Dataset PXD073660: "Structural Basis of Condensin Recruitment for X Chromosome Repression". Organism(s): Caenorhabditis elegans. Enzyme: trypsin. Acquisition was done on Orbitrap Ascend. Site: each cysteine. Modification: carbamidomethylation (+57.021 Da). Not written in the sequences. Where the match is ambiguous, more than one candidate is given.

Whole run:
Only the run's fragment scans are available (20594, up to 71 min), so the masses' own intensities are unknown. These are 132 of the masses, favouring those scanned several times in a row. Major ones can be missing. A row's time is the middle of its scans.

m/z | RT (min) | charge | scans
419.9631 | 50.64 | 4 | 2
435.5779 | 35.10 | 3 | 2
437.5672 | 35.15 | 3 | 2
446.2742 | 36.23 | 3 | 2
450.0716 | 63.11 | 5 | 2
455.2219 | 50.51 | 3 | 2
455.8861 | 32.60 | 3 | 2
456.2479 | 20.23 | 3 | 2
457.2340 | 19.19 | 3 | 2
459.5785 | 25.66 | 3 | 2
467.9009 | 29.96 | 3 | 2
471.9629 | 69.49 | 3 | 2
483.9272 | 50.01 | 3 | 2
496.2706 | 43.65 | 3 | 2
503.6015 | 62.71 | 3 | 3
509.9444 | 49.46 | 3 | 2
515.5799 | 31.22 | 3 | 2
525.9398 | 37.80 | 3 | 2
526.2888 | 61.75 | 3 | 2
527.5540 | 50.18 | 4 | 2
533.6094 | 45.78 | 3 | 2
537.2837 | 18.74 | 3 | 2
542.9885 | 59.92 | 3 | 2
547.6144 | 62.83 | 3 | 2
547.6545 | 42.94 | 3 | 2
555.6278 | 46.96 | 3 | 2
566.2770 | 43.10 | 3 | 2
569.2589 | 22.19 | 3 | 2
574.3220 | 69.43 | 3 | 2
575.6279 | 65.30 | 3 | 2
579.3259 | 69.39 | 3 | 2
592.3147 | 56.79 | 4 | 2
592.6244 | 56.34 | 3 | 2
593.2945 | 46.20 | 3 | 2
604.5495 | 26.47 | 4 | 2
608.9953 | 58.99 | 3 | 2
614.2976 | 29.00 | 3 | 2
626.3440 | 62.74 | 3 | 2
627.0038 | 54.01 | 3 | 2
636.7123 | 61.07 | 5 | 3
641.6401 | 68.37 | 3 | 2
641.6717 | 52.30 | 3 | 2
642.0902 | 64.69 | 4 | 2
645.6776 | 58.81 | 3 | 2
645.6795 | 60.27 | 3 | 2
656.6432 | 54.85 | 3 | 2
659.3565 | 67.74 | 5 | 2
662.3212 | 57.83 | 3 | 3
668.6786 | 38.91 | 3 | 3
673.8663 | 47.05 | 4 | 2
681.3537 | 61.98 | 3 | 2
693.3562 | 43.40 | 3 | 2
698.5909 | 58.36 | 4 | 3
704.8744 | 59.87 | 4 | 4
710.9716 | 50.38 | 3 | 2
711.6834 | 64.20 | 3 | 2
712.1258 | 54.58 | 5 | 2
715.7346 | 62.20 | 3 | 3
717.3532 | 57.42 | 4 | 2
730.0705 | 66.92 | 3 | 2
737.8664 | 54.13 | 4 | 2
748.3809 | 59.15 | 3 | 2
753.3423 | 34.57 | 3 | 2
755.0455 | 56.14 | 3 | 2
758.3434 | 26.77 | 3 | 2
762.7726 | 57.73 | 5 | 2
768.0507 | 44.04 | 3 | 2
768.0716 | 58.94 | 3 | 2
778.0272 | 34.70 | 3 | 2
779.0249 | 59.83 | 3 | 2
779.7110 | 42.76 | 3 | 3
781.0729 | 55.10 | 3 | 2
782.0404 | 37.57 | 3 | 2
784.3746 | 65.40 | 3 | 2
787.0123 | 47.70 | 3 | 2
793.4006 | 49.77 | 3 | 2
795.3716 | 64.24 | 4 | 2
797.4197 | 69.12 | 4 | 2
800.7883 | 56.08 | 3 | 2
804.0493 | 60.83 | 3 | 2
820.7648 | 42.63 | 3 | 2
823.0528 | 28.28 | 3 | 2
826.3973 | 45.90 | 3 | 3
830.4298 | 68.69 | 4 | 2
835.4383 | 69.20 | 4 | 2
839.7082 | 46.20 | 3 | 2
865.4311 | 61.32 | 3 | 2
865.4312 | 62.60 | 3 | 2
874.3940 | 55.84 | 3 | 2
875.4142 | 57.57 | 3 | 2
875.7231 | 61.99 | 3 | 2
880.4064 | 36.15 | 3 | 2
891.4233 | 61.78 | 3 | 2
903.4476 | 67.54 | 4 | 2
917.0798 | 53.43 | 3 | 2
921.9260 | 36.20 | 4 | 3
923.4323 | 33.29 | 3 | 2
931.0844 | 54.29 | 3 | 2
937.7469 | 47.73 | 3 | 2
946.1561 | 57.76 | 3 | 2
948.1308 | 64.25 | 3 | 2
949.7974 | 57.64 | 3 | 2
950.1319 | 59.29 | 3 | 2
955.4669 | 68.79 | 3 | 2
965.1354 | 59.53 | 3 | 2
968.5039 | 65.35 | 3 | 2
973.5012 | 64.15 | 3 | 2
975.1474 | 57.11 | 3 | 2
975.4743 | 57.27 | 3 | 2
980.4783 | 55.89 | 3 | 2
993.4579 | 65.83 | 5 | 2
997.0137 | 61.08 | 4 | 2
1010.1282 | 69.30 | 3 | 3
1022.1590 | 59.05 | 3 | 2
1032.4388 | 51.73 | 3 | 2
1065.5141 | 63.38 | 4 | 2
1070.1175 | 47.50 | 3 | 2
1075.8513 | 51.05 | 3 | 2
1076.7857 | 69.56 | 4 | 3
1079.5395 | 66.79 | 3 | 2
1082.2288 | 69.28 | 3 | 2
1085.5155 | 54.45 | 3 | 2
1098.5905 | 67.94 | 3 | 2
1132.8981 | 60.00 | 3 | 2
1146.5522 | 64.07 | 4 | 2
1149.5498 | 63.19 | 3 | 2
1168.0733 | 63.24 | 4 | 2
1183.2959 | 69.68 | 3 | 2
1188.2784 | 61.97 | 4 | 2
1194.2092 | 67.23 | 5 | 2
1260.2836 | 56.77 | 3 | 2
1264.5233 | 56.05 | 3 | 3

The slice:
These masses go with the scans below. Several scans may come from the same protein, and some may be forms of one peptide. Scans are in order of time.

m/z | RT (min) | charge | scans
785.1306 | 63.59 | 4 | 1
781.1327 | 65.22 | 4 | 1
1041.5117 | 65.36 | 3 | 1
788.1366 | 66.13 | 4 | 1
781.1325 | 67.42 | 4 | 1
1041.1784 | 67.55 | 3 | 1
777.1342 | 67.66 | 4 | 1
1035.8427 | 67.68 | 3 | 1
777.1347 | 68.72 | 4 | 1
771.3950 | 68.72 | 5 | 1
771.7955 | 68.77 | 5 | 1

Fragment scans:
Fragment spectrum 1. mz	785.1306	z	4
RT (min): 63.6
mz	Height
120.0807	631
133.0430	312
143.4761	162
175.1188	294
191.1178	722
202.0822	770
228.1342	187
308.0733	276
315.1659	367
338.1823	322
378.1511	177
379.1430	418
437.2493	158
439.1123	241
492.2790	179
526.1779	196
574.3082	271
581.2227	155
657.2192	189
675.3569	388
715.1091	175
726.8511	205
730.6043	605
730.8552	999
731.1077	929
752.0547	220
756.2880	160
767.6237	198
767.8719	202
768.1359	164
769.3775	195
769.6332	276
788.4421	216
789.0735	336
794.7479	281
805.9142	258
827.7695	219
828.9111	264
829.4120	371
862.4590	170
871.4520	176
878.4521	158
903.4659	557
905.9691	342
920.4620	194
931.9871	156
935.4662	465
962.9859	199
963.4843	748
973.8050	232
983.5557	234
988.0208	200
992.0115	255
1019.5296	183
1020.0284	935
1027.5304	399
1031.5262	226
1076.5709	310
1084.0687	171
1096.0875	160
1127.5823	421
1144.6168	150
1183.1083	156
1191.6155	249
Proposed sequence: AFCM[Oxidation]MVQSLAINVHDLM[Oxidation]LQDITHVYR (confidence 0.75); AFCMM[Oxidation]VQSLAINVHDLM[Oxidation]LQDITHVYR (confidence 0.25)
Positional isomers that this scan does not fully resolve.
Protein: Condensin complex subunit 1 (dpy-28, Q9U2M1)
Fragment annotation for the leading candidate: 175.1188 y1; 338.1823 y2; 437.2493 y3; 574.3082 y4; 675.3569 y5; 788.4421 y6; 903.4659 y7; 1031.5262 y8; 1144.6168 y9; 828.9111 y13++; 878.4521 y14++; 935.4662 y15++; 992.0115 y16++; 1027.5304 y17++; 1084.0687 y18++; 1127.5823 y19++; 752.0547 y19+++; 1191.6155 y20++; 794.7479 y20+++; 827.7695 y21+++; 871.4520 y22+++; 920.4620 y23+++; 973.8050 y24+++; 730.6043 y24++++; 379.1430 b3; 526.1779 b4; 657.2192 b5; 756.2880 b6; 1183.1083 y20-NH3++; 191.1178 a2; 228.1342 int(VQ); 308.0733 int(CM[Oxidation]); 315.1659 int(VQS); 378.1511 int(M[Oxidation]MV); 439.1123 int(CM[Oxidation]M); 120.0807 F immonium; 133.0430 C(cam) immonium; 730.8552 y24++++ M+1; 731.1077 y24++++ M+2; 829.4120 y13++ M+1

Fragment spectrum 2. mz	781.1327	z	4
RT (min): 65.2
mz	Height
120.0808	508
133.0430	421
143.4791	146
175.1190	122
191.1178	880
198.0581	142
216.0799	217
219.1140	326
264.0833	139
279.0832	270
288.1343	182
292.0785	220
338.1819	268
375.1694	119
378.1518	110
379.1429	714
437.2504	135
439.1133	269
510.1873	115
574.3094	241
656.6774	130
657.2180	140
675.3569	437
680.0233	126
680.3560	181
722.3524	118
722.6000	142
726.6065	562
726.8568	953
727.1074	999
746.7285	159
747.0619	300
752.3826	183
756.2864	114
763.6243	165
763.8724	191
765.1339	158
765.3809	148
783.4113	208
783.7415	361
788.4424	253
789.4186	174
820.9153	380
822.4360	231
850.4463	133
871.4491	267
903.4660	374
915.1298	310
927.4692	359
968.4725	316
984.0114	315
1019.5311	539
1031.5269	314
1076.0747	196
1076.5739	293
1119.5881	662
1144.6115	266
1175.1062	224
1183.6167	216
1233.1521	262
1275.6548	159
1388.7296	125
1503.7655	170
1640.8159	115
Proposed sequence: AFCMM[Oxidation]VQSLAINVHDLMLQDITHVYR (confidence 0.90); AFCM[Oxidation]MVQSLAINVHDLMLQDITHVYR (confidence 0.10)
Positional isomers that this scan does not fully resolve.
Protein: Condensin complex subunit 1 (dpy-28, Q9U2M1)
Fragment annotation for the leading candidate: 175.1190 y1; 338.1819 y2; 437.2504 y3; 574.3094 y4; 675.3569 y5; 788.4424 y6; 903.4660 y7; 1031.5269 y8; 1144.6115 y9; 1275.6548 y10; 1388.7296 y11; 1503.7655 y12; 752.3826 y12++; 1640.8159 y13; 820.9153 y13++; 927.4692 y15++; 984.0114 y16++; 1019.5311 y17++; 680.0233 y17+++; 1076.0747 y18++; 1119.5881 y19++; 746.7285 y19+++; 1183.6167 y20++; 789.4186 y20+++; 1233.1521 y21++; 822.4360 y21+++; 871.4491 y22+++; 915.1298 y23+++; 968.4725 y24+++; 726.6065 y24++++; 219.1140 b2; 379.1429 b3; 510.1873 b4; 657.2180 b5; 756.2864 b6; 1175.1062 y20-NH3++; 191.1178 a2; 765.1339 precursor-CH4SO++++; 264.0833 int(CM-CO); 279.0832 int(MM[Oxidation]); 292.0785 int(CM); 375.1694 int(M[Oxidation]VQ); 378.1518 int(MM[Oxidation]V); 439.1133 int(CMM[Oxidation]); 120.0808 F immonium; 133.0430 C(cam) immonium; 680.3560 y17+++ M+1; 726.8568 y24++++ M+1; 727.1074 y24++++ M+2; 747.0619 y19+++ M+1; 765.3809 precursor-CH4SO++++ M+1; 1076.5739 y18++ M+1

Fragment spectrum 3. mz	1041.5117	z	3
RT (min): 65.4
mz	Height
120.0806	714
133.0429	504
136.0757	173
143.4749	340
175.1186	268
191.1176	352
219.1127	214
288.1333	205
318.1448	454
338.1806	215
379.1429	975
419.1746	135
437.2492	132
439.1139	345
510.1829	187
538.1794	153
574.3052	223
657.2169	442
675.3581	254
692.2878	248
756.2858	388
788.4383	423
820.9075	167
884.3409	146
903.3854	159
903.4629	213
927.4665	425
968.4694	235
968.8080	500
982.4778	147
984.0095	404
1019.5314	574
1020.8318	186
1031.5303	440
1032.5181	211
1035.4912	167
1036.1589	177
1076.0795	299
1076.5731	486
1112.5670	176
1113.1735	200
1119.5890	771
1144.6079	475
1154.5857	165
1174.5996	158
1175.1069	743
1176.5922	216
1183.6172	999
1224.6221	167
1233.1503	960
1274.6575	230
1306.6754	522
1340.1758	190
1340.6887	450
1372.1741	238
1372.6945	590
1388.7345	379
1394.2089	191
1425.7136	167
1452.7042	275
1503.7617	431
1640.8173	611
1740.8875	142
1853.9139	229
Proposed sequence: AFCMM[Oxidation]VQSLAINVHDLMLQDITHVYR selected as M+1 (confidence 0.98)
Protein: Condensin complex subunit 1 (dpy-28, Q9U2M1)
Fragment annotation: 175.1186 y1; 338.1806 y2; 437.2492 y3; 574.3052 y4; 675.3581 y5; 788.4383 y6; 903.4629 y7; 1031.5303 y8; 1144.6079 y9; 1388.7345 y11; 1503.7617 y12; 1640.8173 y13; 820.9075 y13++; 1853.9139 y15; 927.4665 y15++; 984.0095 y16++; 1019.5314 y17++; 1076.0795 y18++; 1119.5890 y19++; 1183.6172 y20++; 1233.1503 y21++; 1306.6754 y22++; 1372.1741 y23++; 968.4694 y24+++; 219.1127 b2; 379.1429 b3; 510.1829 b4; 657.2169 b5; 756.2858 b6; 884.3409 b7; 1174.5996 y20-H2O++; 1175.1069 y20-NH3++; 1224.6221 y21-NH3++; 692.2878 b6-CH4SO; 191.1176 a2; 1035.4912 precursor-NH3+++; 439.1139 int(CMM[Oxidation]); 538.1794 int(CMM[Oxidation]V); 120.0806 F immonium; 133.0429 C(cam) immonium; 136.0757 Y immonium; 968.8080 y24+++ M+1; 1076.5731 y18++ M+1

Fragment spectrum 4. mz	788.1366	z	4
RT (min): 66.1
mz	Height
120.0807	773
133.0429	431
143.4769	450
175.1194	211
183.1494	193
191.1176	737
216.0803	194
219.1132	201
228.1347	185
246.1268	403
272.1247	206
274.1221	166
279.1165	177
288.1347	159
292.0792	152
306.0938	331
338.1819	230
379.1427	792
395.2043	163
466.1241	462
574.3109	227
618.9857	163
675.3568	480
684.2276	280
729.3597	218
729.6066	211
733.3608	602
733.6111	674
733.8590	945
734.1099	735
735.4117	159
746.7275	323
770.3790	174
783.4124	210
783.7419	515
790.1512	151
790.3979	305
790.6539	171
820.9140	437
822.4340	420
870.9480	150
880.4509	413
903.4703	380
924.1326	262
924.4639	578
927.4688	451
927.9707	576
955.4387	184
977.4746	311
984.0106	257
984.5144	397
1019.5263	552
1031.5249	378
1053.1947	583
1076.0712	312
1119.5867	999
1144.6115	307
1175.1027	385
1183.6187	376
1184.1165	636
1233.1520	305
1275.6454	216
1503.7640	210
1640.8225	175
Proposed sequence: [Dimethyl]-AFCM[Oxidation]MVQSLAINVHDLMLQDITHVYR (confidence 0.45); [Dimethyl]-AFCMM[Oxidation]VQSLAINVHDLMLQDITHVYR (confidence 0.45)
Positional isomers that this scan does not fully resolve.
Protein: Condensin complex subunit 1 (dpy-28, Q9U2M1)
Fragment annotation for the leading candidate: 175.1194 y1; 338.1819 y2; 574.3109 y4; 675.3568 y5; 903.4703 y7; 1031.5249 y8; 1144.6115 y9; 1275.6454 y10; 1503.7640 y12; 1640.8225 y13; 820.9140 y13++; 927.4688 y15++; 984.0106 y16++; 1019.5263 y17++; 1076.0712 y18++; 1119.5867 y19++; 746.7275 y19+++; 1183.6187 y20++; 1233.1520 y21++; 822.4340 y21+++; 1175.1027 y20-NH3++; 120.0807 F immonium; 133.0429 C(cam) immonium; 927.9707 y15++ M+1; 984.5144 y16++ M+1; 1184.1165 y20++ M+1

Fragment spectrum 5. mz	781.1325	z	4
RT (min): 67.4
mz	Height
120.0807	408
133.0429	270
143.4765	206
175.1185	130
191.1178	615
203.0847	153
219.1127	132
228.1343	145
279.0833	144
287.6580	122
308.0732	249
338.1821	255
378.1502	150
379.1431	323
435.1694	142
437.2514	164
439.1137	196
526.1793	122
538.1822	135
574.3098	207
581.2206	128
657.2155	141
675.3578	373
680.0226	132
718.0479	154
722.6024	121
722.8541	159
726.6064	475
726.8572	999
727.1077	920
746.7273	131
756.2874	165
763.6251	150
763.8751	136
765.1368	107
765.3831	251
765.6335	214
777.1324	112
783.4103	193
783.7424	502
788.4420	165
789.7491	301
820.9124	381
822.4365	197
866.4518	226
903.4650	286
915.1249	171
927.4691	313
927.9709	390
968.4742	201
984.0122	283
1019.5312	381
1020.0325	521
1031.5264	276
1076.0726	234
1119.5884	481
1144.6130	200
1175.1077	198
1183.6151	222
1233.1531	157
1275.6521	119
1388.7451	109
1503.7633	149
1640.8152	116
The same precursor as scan 2, but 2 min later. A modification may sit on another residue here, which would move the fragments between the two sites. Recurring here: that scan's y19++, y19+++, y20++, y21++, y21+++, y23+++, y24+++ and y24++++.
Proposed sequence: AFCM[Oxidation]MVQSLAINVHDLMLQDITHVYR (confidence 0.85); AFCMM[Oxidation]VQSLAINVHDLMLQDITHVYR (confidence 0.15)
Positional isomers that this scan does not fully resolve.
Protein: Condensin complex subunit 1 (dpy-28, Q9U2M1)
Fragment annotation for the leading candidate: 175.1185 y1; 338.1821 y2; 437.2514 y3; 574.3098 y4; 287.6580 y4++; 675.3578 y5; 788.4420 y6; 903.4650 y7; 1031.5264 y8; 1144.6130 y9; 1275.6521 y10; 1388.7451 y11; 1503.7633 y12; 1640.8152 y13; 820.9124 y13++; 927.4691 y15++; 984.0122 y16++; 1019.5312 y17++; 680.0226 y17+++; 1076.0726 y18++; 1119.5884 y19++; 746.7273 y19+++; 1183.6151 y20++; 1233.1531 y21++; 822.4365 y21+++; 915.1249 y23+++; 968.4742 y24+++; 726.6064 y24++++; 219.1127 b2; 379.1431 b3; 526.1793 b4; 657.2155 b5; 756.2874 b6; 1175.1077 y20-NH3++; 191.1178 a2; 765.1368 precursor-CH4SO++++; 228.1343 int(VQ); 279.0833 int(M[Oxidation]M); 308.0732 int(CM[Oxidation]); 378.1502 int(M[Oxidation]MV); 439.1137 int(CM[Oxidation]M); 538.1822 int(CM[Oxidation]MV); 120.0807 F immonium; 133.0429 C(cam) immonium; 726.8572 y24++++ M+1; 727.1077 y24++++ M+2; 765.3831 precursor-CH4SO++++ M+1; 765.6335 precursor-CH4SO++++ M+2; 927.9709 y15++ M+1; 1020.0325 y17++ M+1

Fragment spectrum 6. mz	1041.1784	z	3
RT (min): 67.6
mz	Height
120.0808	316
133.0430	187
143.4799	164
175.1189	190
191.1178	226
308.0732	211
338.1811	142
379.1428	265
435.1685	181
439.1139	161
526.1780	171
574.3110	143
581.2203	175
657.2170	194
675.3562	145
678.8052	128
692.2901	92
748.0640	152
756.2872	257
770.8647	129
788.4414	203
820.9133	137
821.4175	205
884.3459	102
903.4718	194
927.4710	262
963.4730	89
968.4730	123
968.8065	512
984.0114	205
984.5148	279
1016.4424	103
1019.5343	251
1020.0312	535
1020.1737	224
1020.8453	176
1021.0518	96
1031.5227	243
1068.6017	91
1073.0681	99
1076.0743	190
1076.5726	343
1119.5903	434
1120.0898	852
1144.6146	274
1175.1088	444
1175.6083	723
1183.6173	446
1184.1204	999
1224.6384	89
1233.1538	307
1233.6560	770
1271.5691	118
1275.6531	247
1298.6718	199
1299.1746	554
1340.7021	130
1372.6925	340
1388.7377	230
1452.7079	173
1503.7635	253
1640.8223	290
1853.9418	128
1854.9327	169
Same neutral mass as scan 2, at another charge, but 2 min later. A modification may sit on another residue here, which would move the fragments between the two sites. The peaks in common include scan 2's y15++, y16++, y17++, y18++, y19++, y20++, y21++ and y24+++.
Proposed sequence: AFCM[Oxidation]MVQSLAINVHDLMLQDITHVYR (confidence 0.99)
Protein: Condensin complex subunit 1 (dpy-28, Q9U2M1)
Fragment annotation: 175.1189 y1; 338.1811 y2; 574.3110 y4; 675.3562 y5; 788.4414 y6; 903.4718 y7; 1031.5227 y8; 1144.6146 y9; 1275.6531 y10; 1388.7377 y11; 1503.7635 y12; 1640.8223 y13; 820.9133 y13++; 1853.9418 y15; 927.4710 y15++; 984.0114 y16++; 1019.5343 y17++; 1076.0743 y18++; 1119.5903 y19++; 1183.6173 y20++; 1233.1538 y21++; 1298.6718 y22++; 968.4730 y24+++; 379.1428 b3; 526.1780 b4; 657.2170 b5; 756.2872 b6; 884.3459 b7; 1175.1088 y20-NH3++; 1224.6384 y21-NH3++; 692.2901 b6-CH4SO; 191.1178 a2; 308.0732 int(CM[Oxidation]); 439.1139 int(CM[Oxidation]M); 120.0808 F immonium; 133.0430 C(cam) immonium; 821.4175 y13++ M+1; 984.5148 y16++ M+1; 1020.0312 y17++ M+1; 1076.5726 y18++ M+1; 1120.0898 y19++ M+1; 1175.6083 y20-NH3++ M+1; 1184.1204 y20++ M+1; 1233.6560 y21++ M+1; 1299.1746 y22++ M+1; 1854.9327 y15 M+1

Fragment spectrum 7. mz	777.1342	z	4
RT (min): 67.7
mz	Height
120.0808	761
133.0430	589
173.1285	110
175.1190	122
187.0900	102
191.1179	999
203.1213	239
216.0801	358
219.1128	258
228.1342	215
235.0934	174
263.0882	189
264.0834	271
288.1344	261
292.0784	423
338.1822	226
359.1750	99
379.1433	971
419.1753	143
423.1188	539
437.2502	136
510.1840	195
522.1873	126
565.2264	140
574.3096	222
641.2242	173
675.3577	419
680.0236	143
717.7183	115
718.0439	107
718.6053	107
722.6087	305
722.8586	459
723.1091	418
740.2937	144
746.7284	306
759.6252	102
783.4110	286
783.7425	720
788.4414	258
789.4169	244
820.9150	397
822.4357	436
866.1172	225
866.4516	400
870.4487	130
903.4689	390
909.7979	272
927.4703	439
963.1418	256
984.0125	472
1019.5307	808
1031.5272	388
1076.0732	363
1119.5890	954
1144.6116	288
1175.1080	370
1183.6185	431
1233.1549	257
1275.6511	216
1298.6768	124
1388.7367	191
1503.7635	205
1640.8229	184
Against scan 5, the neutral mass is about 15.99 Da lighter. Shared peaks include that scan's y17++, y17+++, y18++, y19++, y19+++, y20++, y21++ and y21+++. Shifted by that mass, divided by the ion's charge: scan 5's b4 to 510.1840, b5 to 641.2242, b6 to 740.2937, y23+++ to 909.7979, y24+++ to 963.1418.
Proposed sequence: AFCMMVQSLAINVHDLMLQDITHVYR (confidence 0.99)
Protein: Condensin complex subunit 1 (dpy-28, Q9U2M1)
Fragment annotation: 175.1190 y1; 338.1822 y2; 437.2502 y3; 574.3096 y4; 675.3577 y5; 788.4414 y6; 903.4689 y7; 1031.5272 y8; 1144.6116 y9; 1275.6511 y10; 1388.7367 y11; 1503.7635 y12; 1640.8229 y13; 820.9150 y13++; 870.4487 y14++; 927.4703 y15++; 984.0125 y16++; 1019.5307 y17++; 680.0236 y17+++; 1076.0732 y18++; 717.7183 y18+++; 1119.5890 y19++; 746.7284 y19+++; 1183.6185 y20++; 789.4169 y20+++; 1233.1549 y21++; 822.4357 y21+++; 1298.6768 y22++; 866.1172 y22+++; 909.7979 y23+++; 963.1418 y24+++; 722.6087 y24++++; 219.1128 b2; 379.1433 b3; 510.1840 b4; 641.2242 b5; 740.2937 b6; 1175.1080 y20-NH3++; 191.1179 a2; 228.1342 int(VQ); 235.0934 int(MM-CO); 263.0882 int(MM); 264.0834 int(CM-CO); 292.0784 int(CM); 359.1750 int(MVQ); 423.1188 int(CMM); 522.1873 int(CMMV); 120.0808 F immonium; 133.0430 C(cam) immonium; 722.8586 y24++++ M+1; 723.1091 y24++++ M+2; 866.4516 y22+++ M+1

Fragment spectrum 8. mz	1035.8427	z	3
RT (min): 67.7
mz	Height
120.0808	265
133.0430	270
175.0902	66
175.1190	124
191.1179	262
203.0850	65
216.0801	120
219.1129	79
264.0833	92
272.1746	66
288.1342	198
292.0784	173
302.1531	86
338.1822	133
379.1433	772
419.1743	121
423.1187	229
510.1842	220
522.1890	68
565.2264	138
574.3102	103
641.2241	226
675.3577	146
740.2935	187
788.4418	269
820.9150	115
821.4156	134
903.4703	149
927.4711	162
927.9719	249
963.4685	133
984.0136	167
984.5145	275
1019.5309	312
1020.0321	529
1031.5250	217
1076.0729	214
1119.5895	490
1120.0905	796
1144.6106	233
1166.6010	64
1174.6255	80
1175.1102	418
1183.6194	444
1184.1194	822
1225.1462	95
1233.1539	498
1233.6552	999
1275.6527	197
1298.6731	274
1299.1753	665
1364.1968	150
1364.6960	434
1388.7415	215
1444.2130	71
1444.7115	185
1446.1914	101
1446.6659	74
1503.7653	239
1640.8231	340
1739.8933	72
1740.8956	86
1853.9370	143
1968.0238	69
Same neutral mass as scan 7, in a different charge state and at about the same time. The peaks in common include scan 7's y15++, y16++, y17++, y18++, y19++, y20++, y21++ and y22++.
Proposed sequence: AFCMMVQSLAINVHDLMLQDITHVYR (confidence 0.99)
Protein: Condensin complex subunit 1 (dpy-28, Q9U2M1)
Fragment annotation: 175.1190 y1; 338.1822 y2; 574.3102 y4; 675.3577 y5; 788.4418 y6; 903.4703 y7; 1031.5250 y8; 1144.6106 y9; 1275.6527 y10; 1388.7415 y11; 1503.7653 y12; 1640.8231 y13; 820.9150 y13++; 1739.8933 y14; 1853.9370 y15; 927.4711 y15++; 984.0136 y16++; 1019.5309 y17++; 1076.0729 y18++; 1119.5895 y19++; 1183.6194 y20++; 1233.1539 y21++; 1298.6731 y22++; 1364.1968 y23++; 1444.2130 y24++; 219.1129 b2; 379.1433 b3; 510.1842 b4; 641.2241 b5; 740.2935 b6; 1175.1102 y20-NH3++; 191.1179 a2; 264.0833 int(CM-CO); 292.0784 int(CM); 423.1187 int(CMM); 522.1890 int(CMMV); 120.0808 F immonium; 133.0430 C(cam) immonium; 821.4156 y13++ M+1; 927.9719 y15++ M+1; 984.5145 y16++ M+1; 1020.0321 y17++ M+1; 1120.0905 y19++ M+1; 1184.1194 y20++ M+1; 1233.6552 y21++ M+1; 1299.1753 y22++ M+1; 1364.6960 y23++ M+1; 1444.7115 y24++ M+1; 1740.8956 y14 M+1

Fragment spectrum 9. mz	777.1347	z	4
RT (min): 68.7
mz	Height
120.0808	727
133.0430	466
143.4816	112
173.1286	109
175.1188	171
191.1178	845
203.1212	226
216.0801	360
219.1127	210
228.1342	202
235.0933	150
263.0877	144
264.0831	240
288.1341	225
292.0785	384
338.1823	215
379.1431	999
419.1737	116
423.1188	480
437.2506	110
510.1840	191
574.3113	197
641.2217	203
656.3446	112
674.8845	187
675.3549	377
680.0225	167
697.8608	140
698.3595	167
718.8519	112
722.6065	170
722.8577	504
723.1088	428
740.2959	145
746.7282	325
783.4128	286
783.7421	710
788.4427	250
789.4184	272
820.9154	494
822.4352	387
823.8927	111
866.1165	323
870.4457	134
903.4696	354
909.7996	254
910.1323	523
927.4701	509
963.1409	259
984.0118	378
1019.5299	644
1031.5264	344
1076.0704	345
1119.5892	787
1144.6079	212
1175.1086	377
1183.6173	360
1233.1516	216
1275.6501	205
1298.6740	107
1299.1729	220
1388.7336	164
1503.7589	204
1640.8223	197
The same precursor as scan 7. The peaks in common include scan 7's y20+++, y21++, y21+++, y22++, y22+++, y23+++, y24+++ and y24++++.
Proposed sequence: AFCMMVQSLAINVHDLMLQDITHVYR (confidence 0.99)
Protein: Condensin complex subunit 1 (dpy-28, Q9U2M1)
Fragment annotation: 175.1188 y1; 338.1823 y2; 437.2506 y3; 574.3113 y4; 675.3549 y5; 788.4427 y6; 903.4696 y7; 1031.5264 y8; 1144.6079 y9; 1275.6501 y10; 1388.7336 y11; 1503.7589 y12; 1640.8223 y13; 820.9154 y13++; 870.4457 y14++; 927.4701 y15++; 984.0118 y16++; 656.3446 y16+++; 1019.5299 y17++; 680.0225 y17+++; 1076.0704 y18++; 1119.5892 y19++; 746.7282 y19+++; 1183.6173 y20++; 789.4184 y20+++; 1233.1516 y21++; 822.4352 y21+++; 1298.6740 y22++; 866.1165 y22+++; 909.7996 y23+++; 963.1409 y24+++; 722.6065 y24++++; 219.1127 b2; 379.1431 b3; 510.1840 b4; 641.2217 b5; 740.2959 b6; 1175.1086 y20-NH3++; 191.1178 a2; 228.1342 int(VQ); 235.0933 int(MM-CO); 263.0877 int(MM); 264.0831 int(CM-CO); 292.0785 int(CM); 423.1188 int(CMM); 120.0808 F immonium; 133.0430 C(cam) immonium; 722.8577 y24++++ M+1; 723.1088 y24++++ M+2; 910.1323 y23+++ M+1; 1299.1729 y22++ M+1

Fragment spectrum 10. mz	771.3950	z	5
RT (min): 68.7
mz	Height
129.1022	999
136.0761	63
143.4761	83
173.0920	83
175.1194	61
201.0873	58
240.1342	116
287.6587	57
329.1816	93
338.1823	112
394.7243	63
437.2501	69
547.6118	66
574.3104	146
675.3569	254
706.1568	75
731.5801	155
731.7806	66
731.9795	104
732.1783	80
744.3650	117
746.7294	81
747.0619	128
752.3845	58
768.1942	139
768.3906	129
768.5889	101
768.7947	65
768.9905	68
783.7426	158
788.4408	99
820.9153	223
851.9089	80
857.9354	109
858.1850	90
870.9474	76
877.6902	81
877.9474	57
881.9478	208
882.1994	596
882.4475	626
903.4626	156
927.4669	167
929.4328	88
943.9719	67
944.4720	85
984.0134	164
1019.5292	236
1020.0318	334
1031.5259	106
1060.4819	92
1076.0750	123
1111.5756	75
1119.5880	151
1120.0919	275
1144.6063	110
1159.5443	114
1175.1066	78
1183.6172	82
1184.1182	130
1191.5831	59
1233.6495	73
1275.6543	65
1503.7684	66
Compared with scan 9, the neutral mass is about 747.43 Da heavier. The peaks in common include that scan's y13++, y15++, y16++, y17++, y18++, y19++, y19+++ and y20++.
Proposed sequence: AEKPPPKAFCMMVQSLAINVHDLMLQDITHVYR (confidence 0.99)
Protein: Condensin complex subunit 1 (dpy-28, Q9U2M1)
Fragment annotation: 175.1194 y1; 338.1823 y2; 437.2501 y3; 574.3104 y4; 287.6587 y4++; 675.3569 y5; 788.4408 y6; 394.7243 y6++; 903.4626 y7; 1031.5259 y8; 1144.6063 y9; 1275.6543 y10; 1503.7684 y12; 752.3845 y12++; 820.9153 y13++; 547.6118 y13+++; 927.4669 y15++; 984.0134 y16++; 1019.5292 y17++; 1076.0750 y18++; 1119.5880 y19++; 746.7294 y19+++; 1183.6172 y20++; 201.0873 b2; 329.1816 b3; 744.3650 b13++; 851.9089 b15++; 943.9719 b17++; 1175.1066 y20-NH3++; 173.0920 a2; 136.0761 Y immonium; 747.0619 y19+++ M+1; 944.4720 b17++ M+1; 1020.0318 y17++ M+1; 1120.0919 y19++ M+1; 1184.1182 y20++ M+1

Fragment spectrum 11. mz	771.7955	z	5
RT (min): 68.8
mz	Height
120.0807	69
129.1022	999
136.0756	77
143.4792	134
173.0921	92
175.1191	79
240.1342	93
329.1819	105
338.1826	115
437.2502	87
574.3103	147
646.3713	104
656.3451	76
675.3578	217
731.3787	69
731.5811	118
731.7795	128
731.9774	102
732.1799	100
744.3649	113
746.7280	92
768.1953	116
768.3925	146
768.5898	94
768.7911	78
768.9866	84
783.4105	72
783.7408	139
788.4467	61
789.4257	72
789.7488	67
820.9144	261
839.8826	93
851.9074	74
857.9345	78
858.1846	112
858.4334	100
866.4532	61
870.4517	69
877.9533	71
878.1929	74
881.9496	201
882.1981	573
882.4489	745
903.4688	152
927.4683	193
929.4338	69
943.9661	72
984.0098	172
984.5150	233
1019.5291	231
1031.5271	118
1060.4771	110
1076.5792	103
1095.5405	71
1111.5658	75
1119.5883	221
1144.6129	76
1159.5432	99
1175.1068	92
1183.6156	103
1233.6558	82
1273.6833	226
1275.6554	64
Proposed sequence: AEKPPPKAFCMMVQSLAINVHDLMLQDITHVYR selected as M+2 (confidence 0.99)
Protein: Condensin complex subunit 1 (dpy-28, Q9U2M1)
Fragment annotation: 175.1191 y1; 338.1826 y2; 437.2502 y3; 574.3103 y4; 675.3578 y5; 788.4467 y6; 903.4688 y7; 1031.5271 y8; 1144.6129 y9; 1275.6554 y10; 820.9144 y13++; 870.4517 y14++; 927.4683 y15++; 984.0098 y16++; 656.3451 y16+++; 1019.5291 y17++; 1119.5883 y19++; 746.7280 y19+++; 1183.6156 y20++; 731.3787 y31^5; 329.1819 b3; 744.3649 b13++; 851.9074 b15++; 943.9661 b17++; 1175.1068 y20-NH3++; 173.0921 a2; 120.0807 F immonium; 136.0756 Y immonium; 731.5811 y31^5 M+1; 731.7795 y31^5 M+2; 731.9774 y31^5 M+3; 984.5150 y16++ M+1

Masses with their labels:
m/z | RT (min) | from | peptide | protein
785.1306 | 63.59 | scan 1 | AFCM[Oxidation]MVQSLAINVHDLM[Oxidation]LQDITHVYR (site uncertain) | dpy-28
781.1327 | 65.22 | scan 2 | AFCMM[Oxidation]VQSLAINVHDLMLQDITHVYR (site uncertain) | dpy-28
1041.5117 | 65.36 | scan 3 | AFCMM[Oxidation]VQSLAINVHDLMLQDITHVYR selected as M+1 | dpy-28
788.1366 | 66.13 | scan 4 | [Dimethyl]-AFCM[Oxidation]MVQSLAINVHDLMLQDITHVYR (site uncertain) | dpy-28
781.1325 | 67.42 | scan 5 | AFCM[Oxidation]MVQSLAINVHDLMLQDITHVYR (site uncertain) | dpy-28
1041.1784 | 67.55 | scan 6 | AFCM[Oxidation]MVQSLAINVHDLMLQDITHVYR | dpy-28
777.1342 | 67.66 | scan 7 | AFCMMVQSLAINVHDLMLQDITHVYR | dpy-28
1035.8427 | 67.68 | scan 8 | AFCMMVQSLAINVHDLMLQDITHVYR | dpy-28
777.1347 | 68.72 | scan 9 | AFCMMVQSLAINVHDLMLQDITHVYR | dpy-28
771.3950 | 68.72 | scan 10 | AEKPPPKAFCMMVQSLAINVHDLMLQDITHVYR | dpy-28
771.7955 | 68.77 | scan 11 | AEKPPPKAFCMMVQSLAINVHDLMLQDITHVYR selected as M+2 | dpy-28

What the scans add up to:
- Scans 1, 2, 3, 4, 5, 6, 7, 8, 9, 10 and 11: 2 peptides of Condensin complex subunit 1 (dpy-28, Q9U2M1). These scans cover residues 353-385 of its 1499 residues.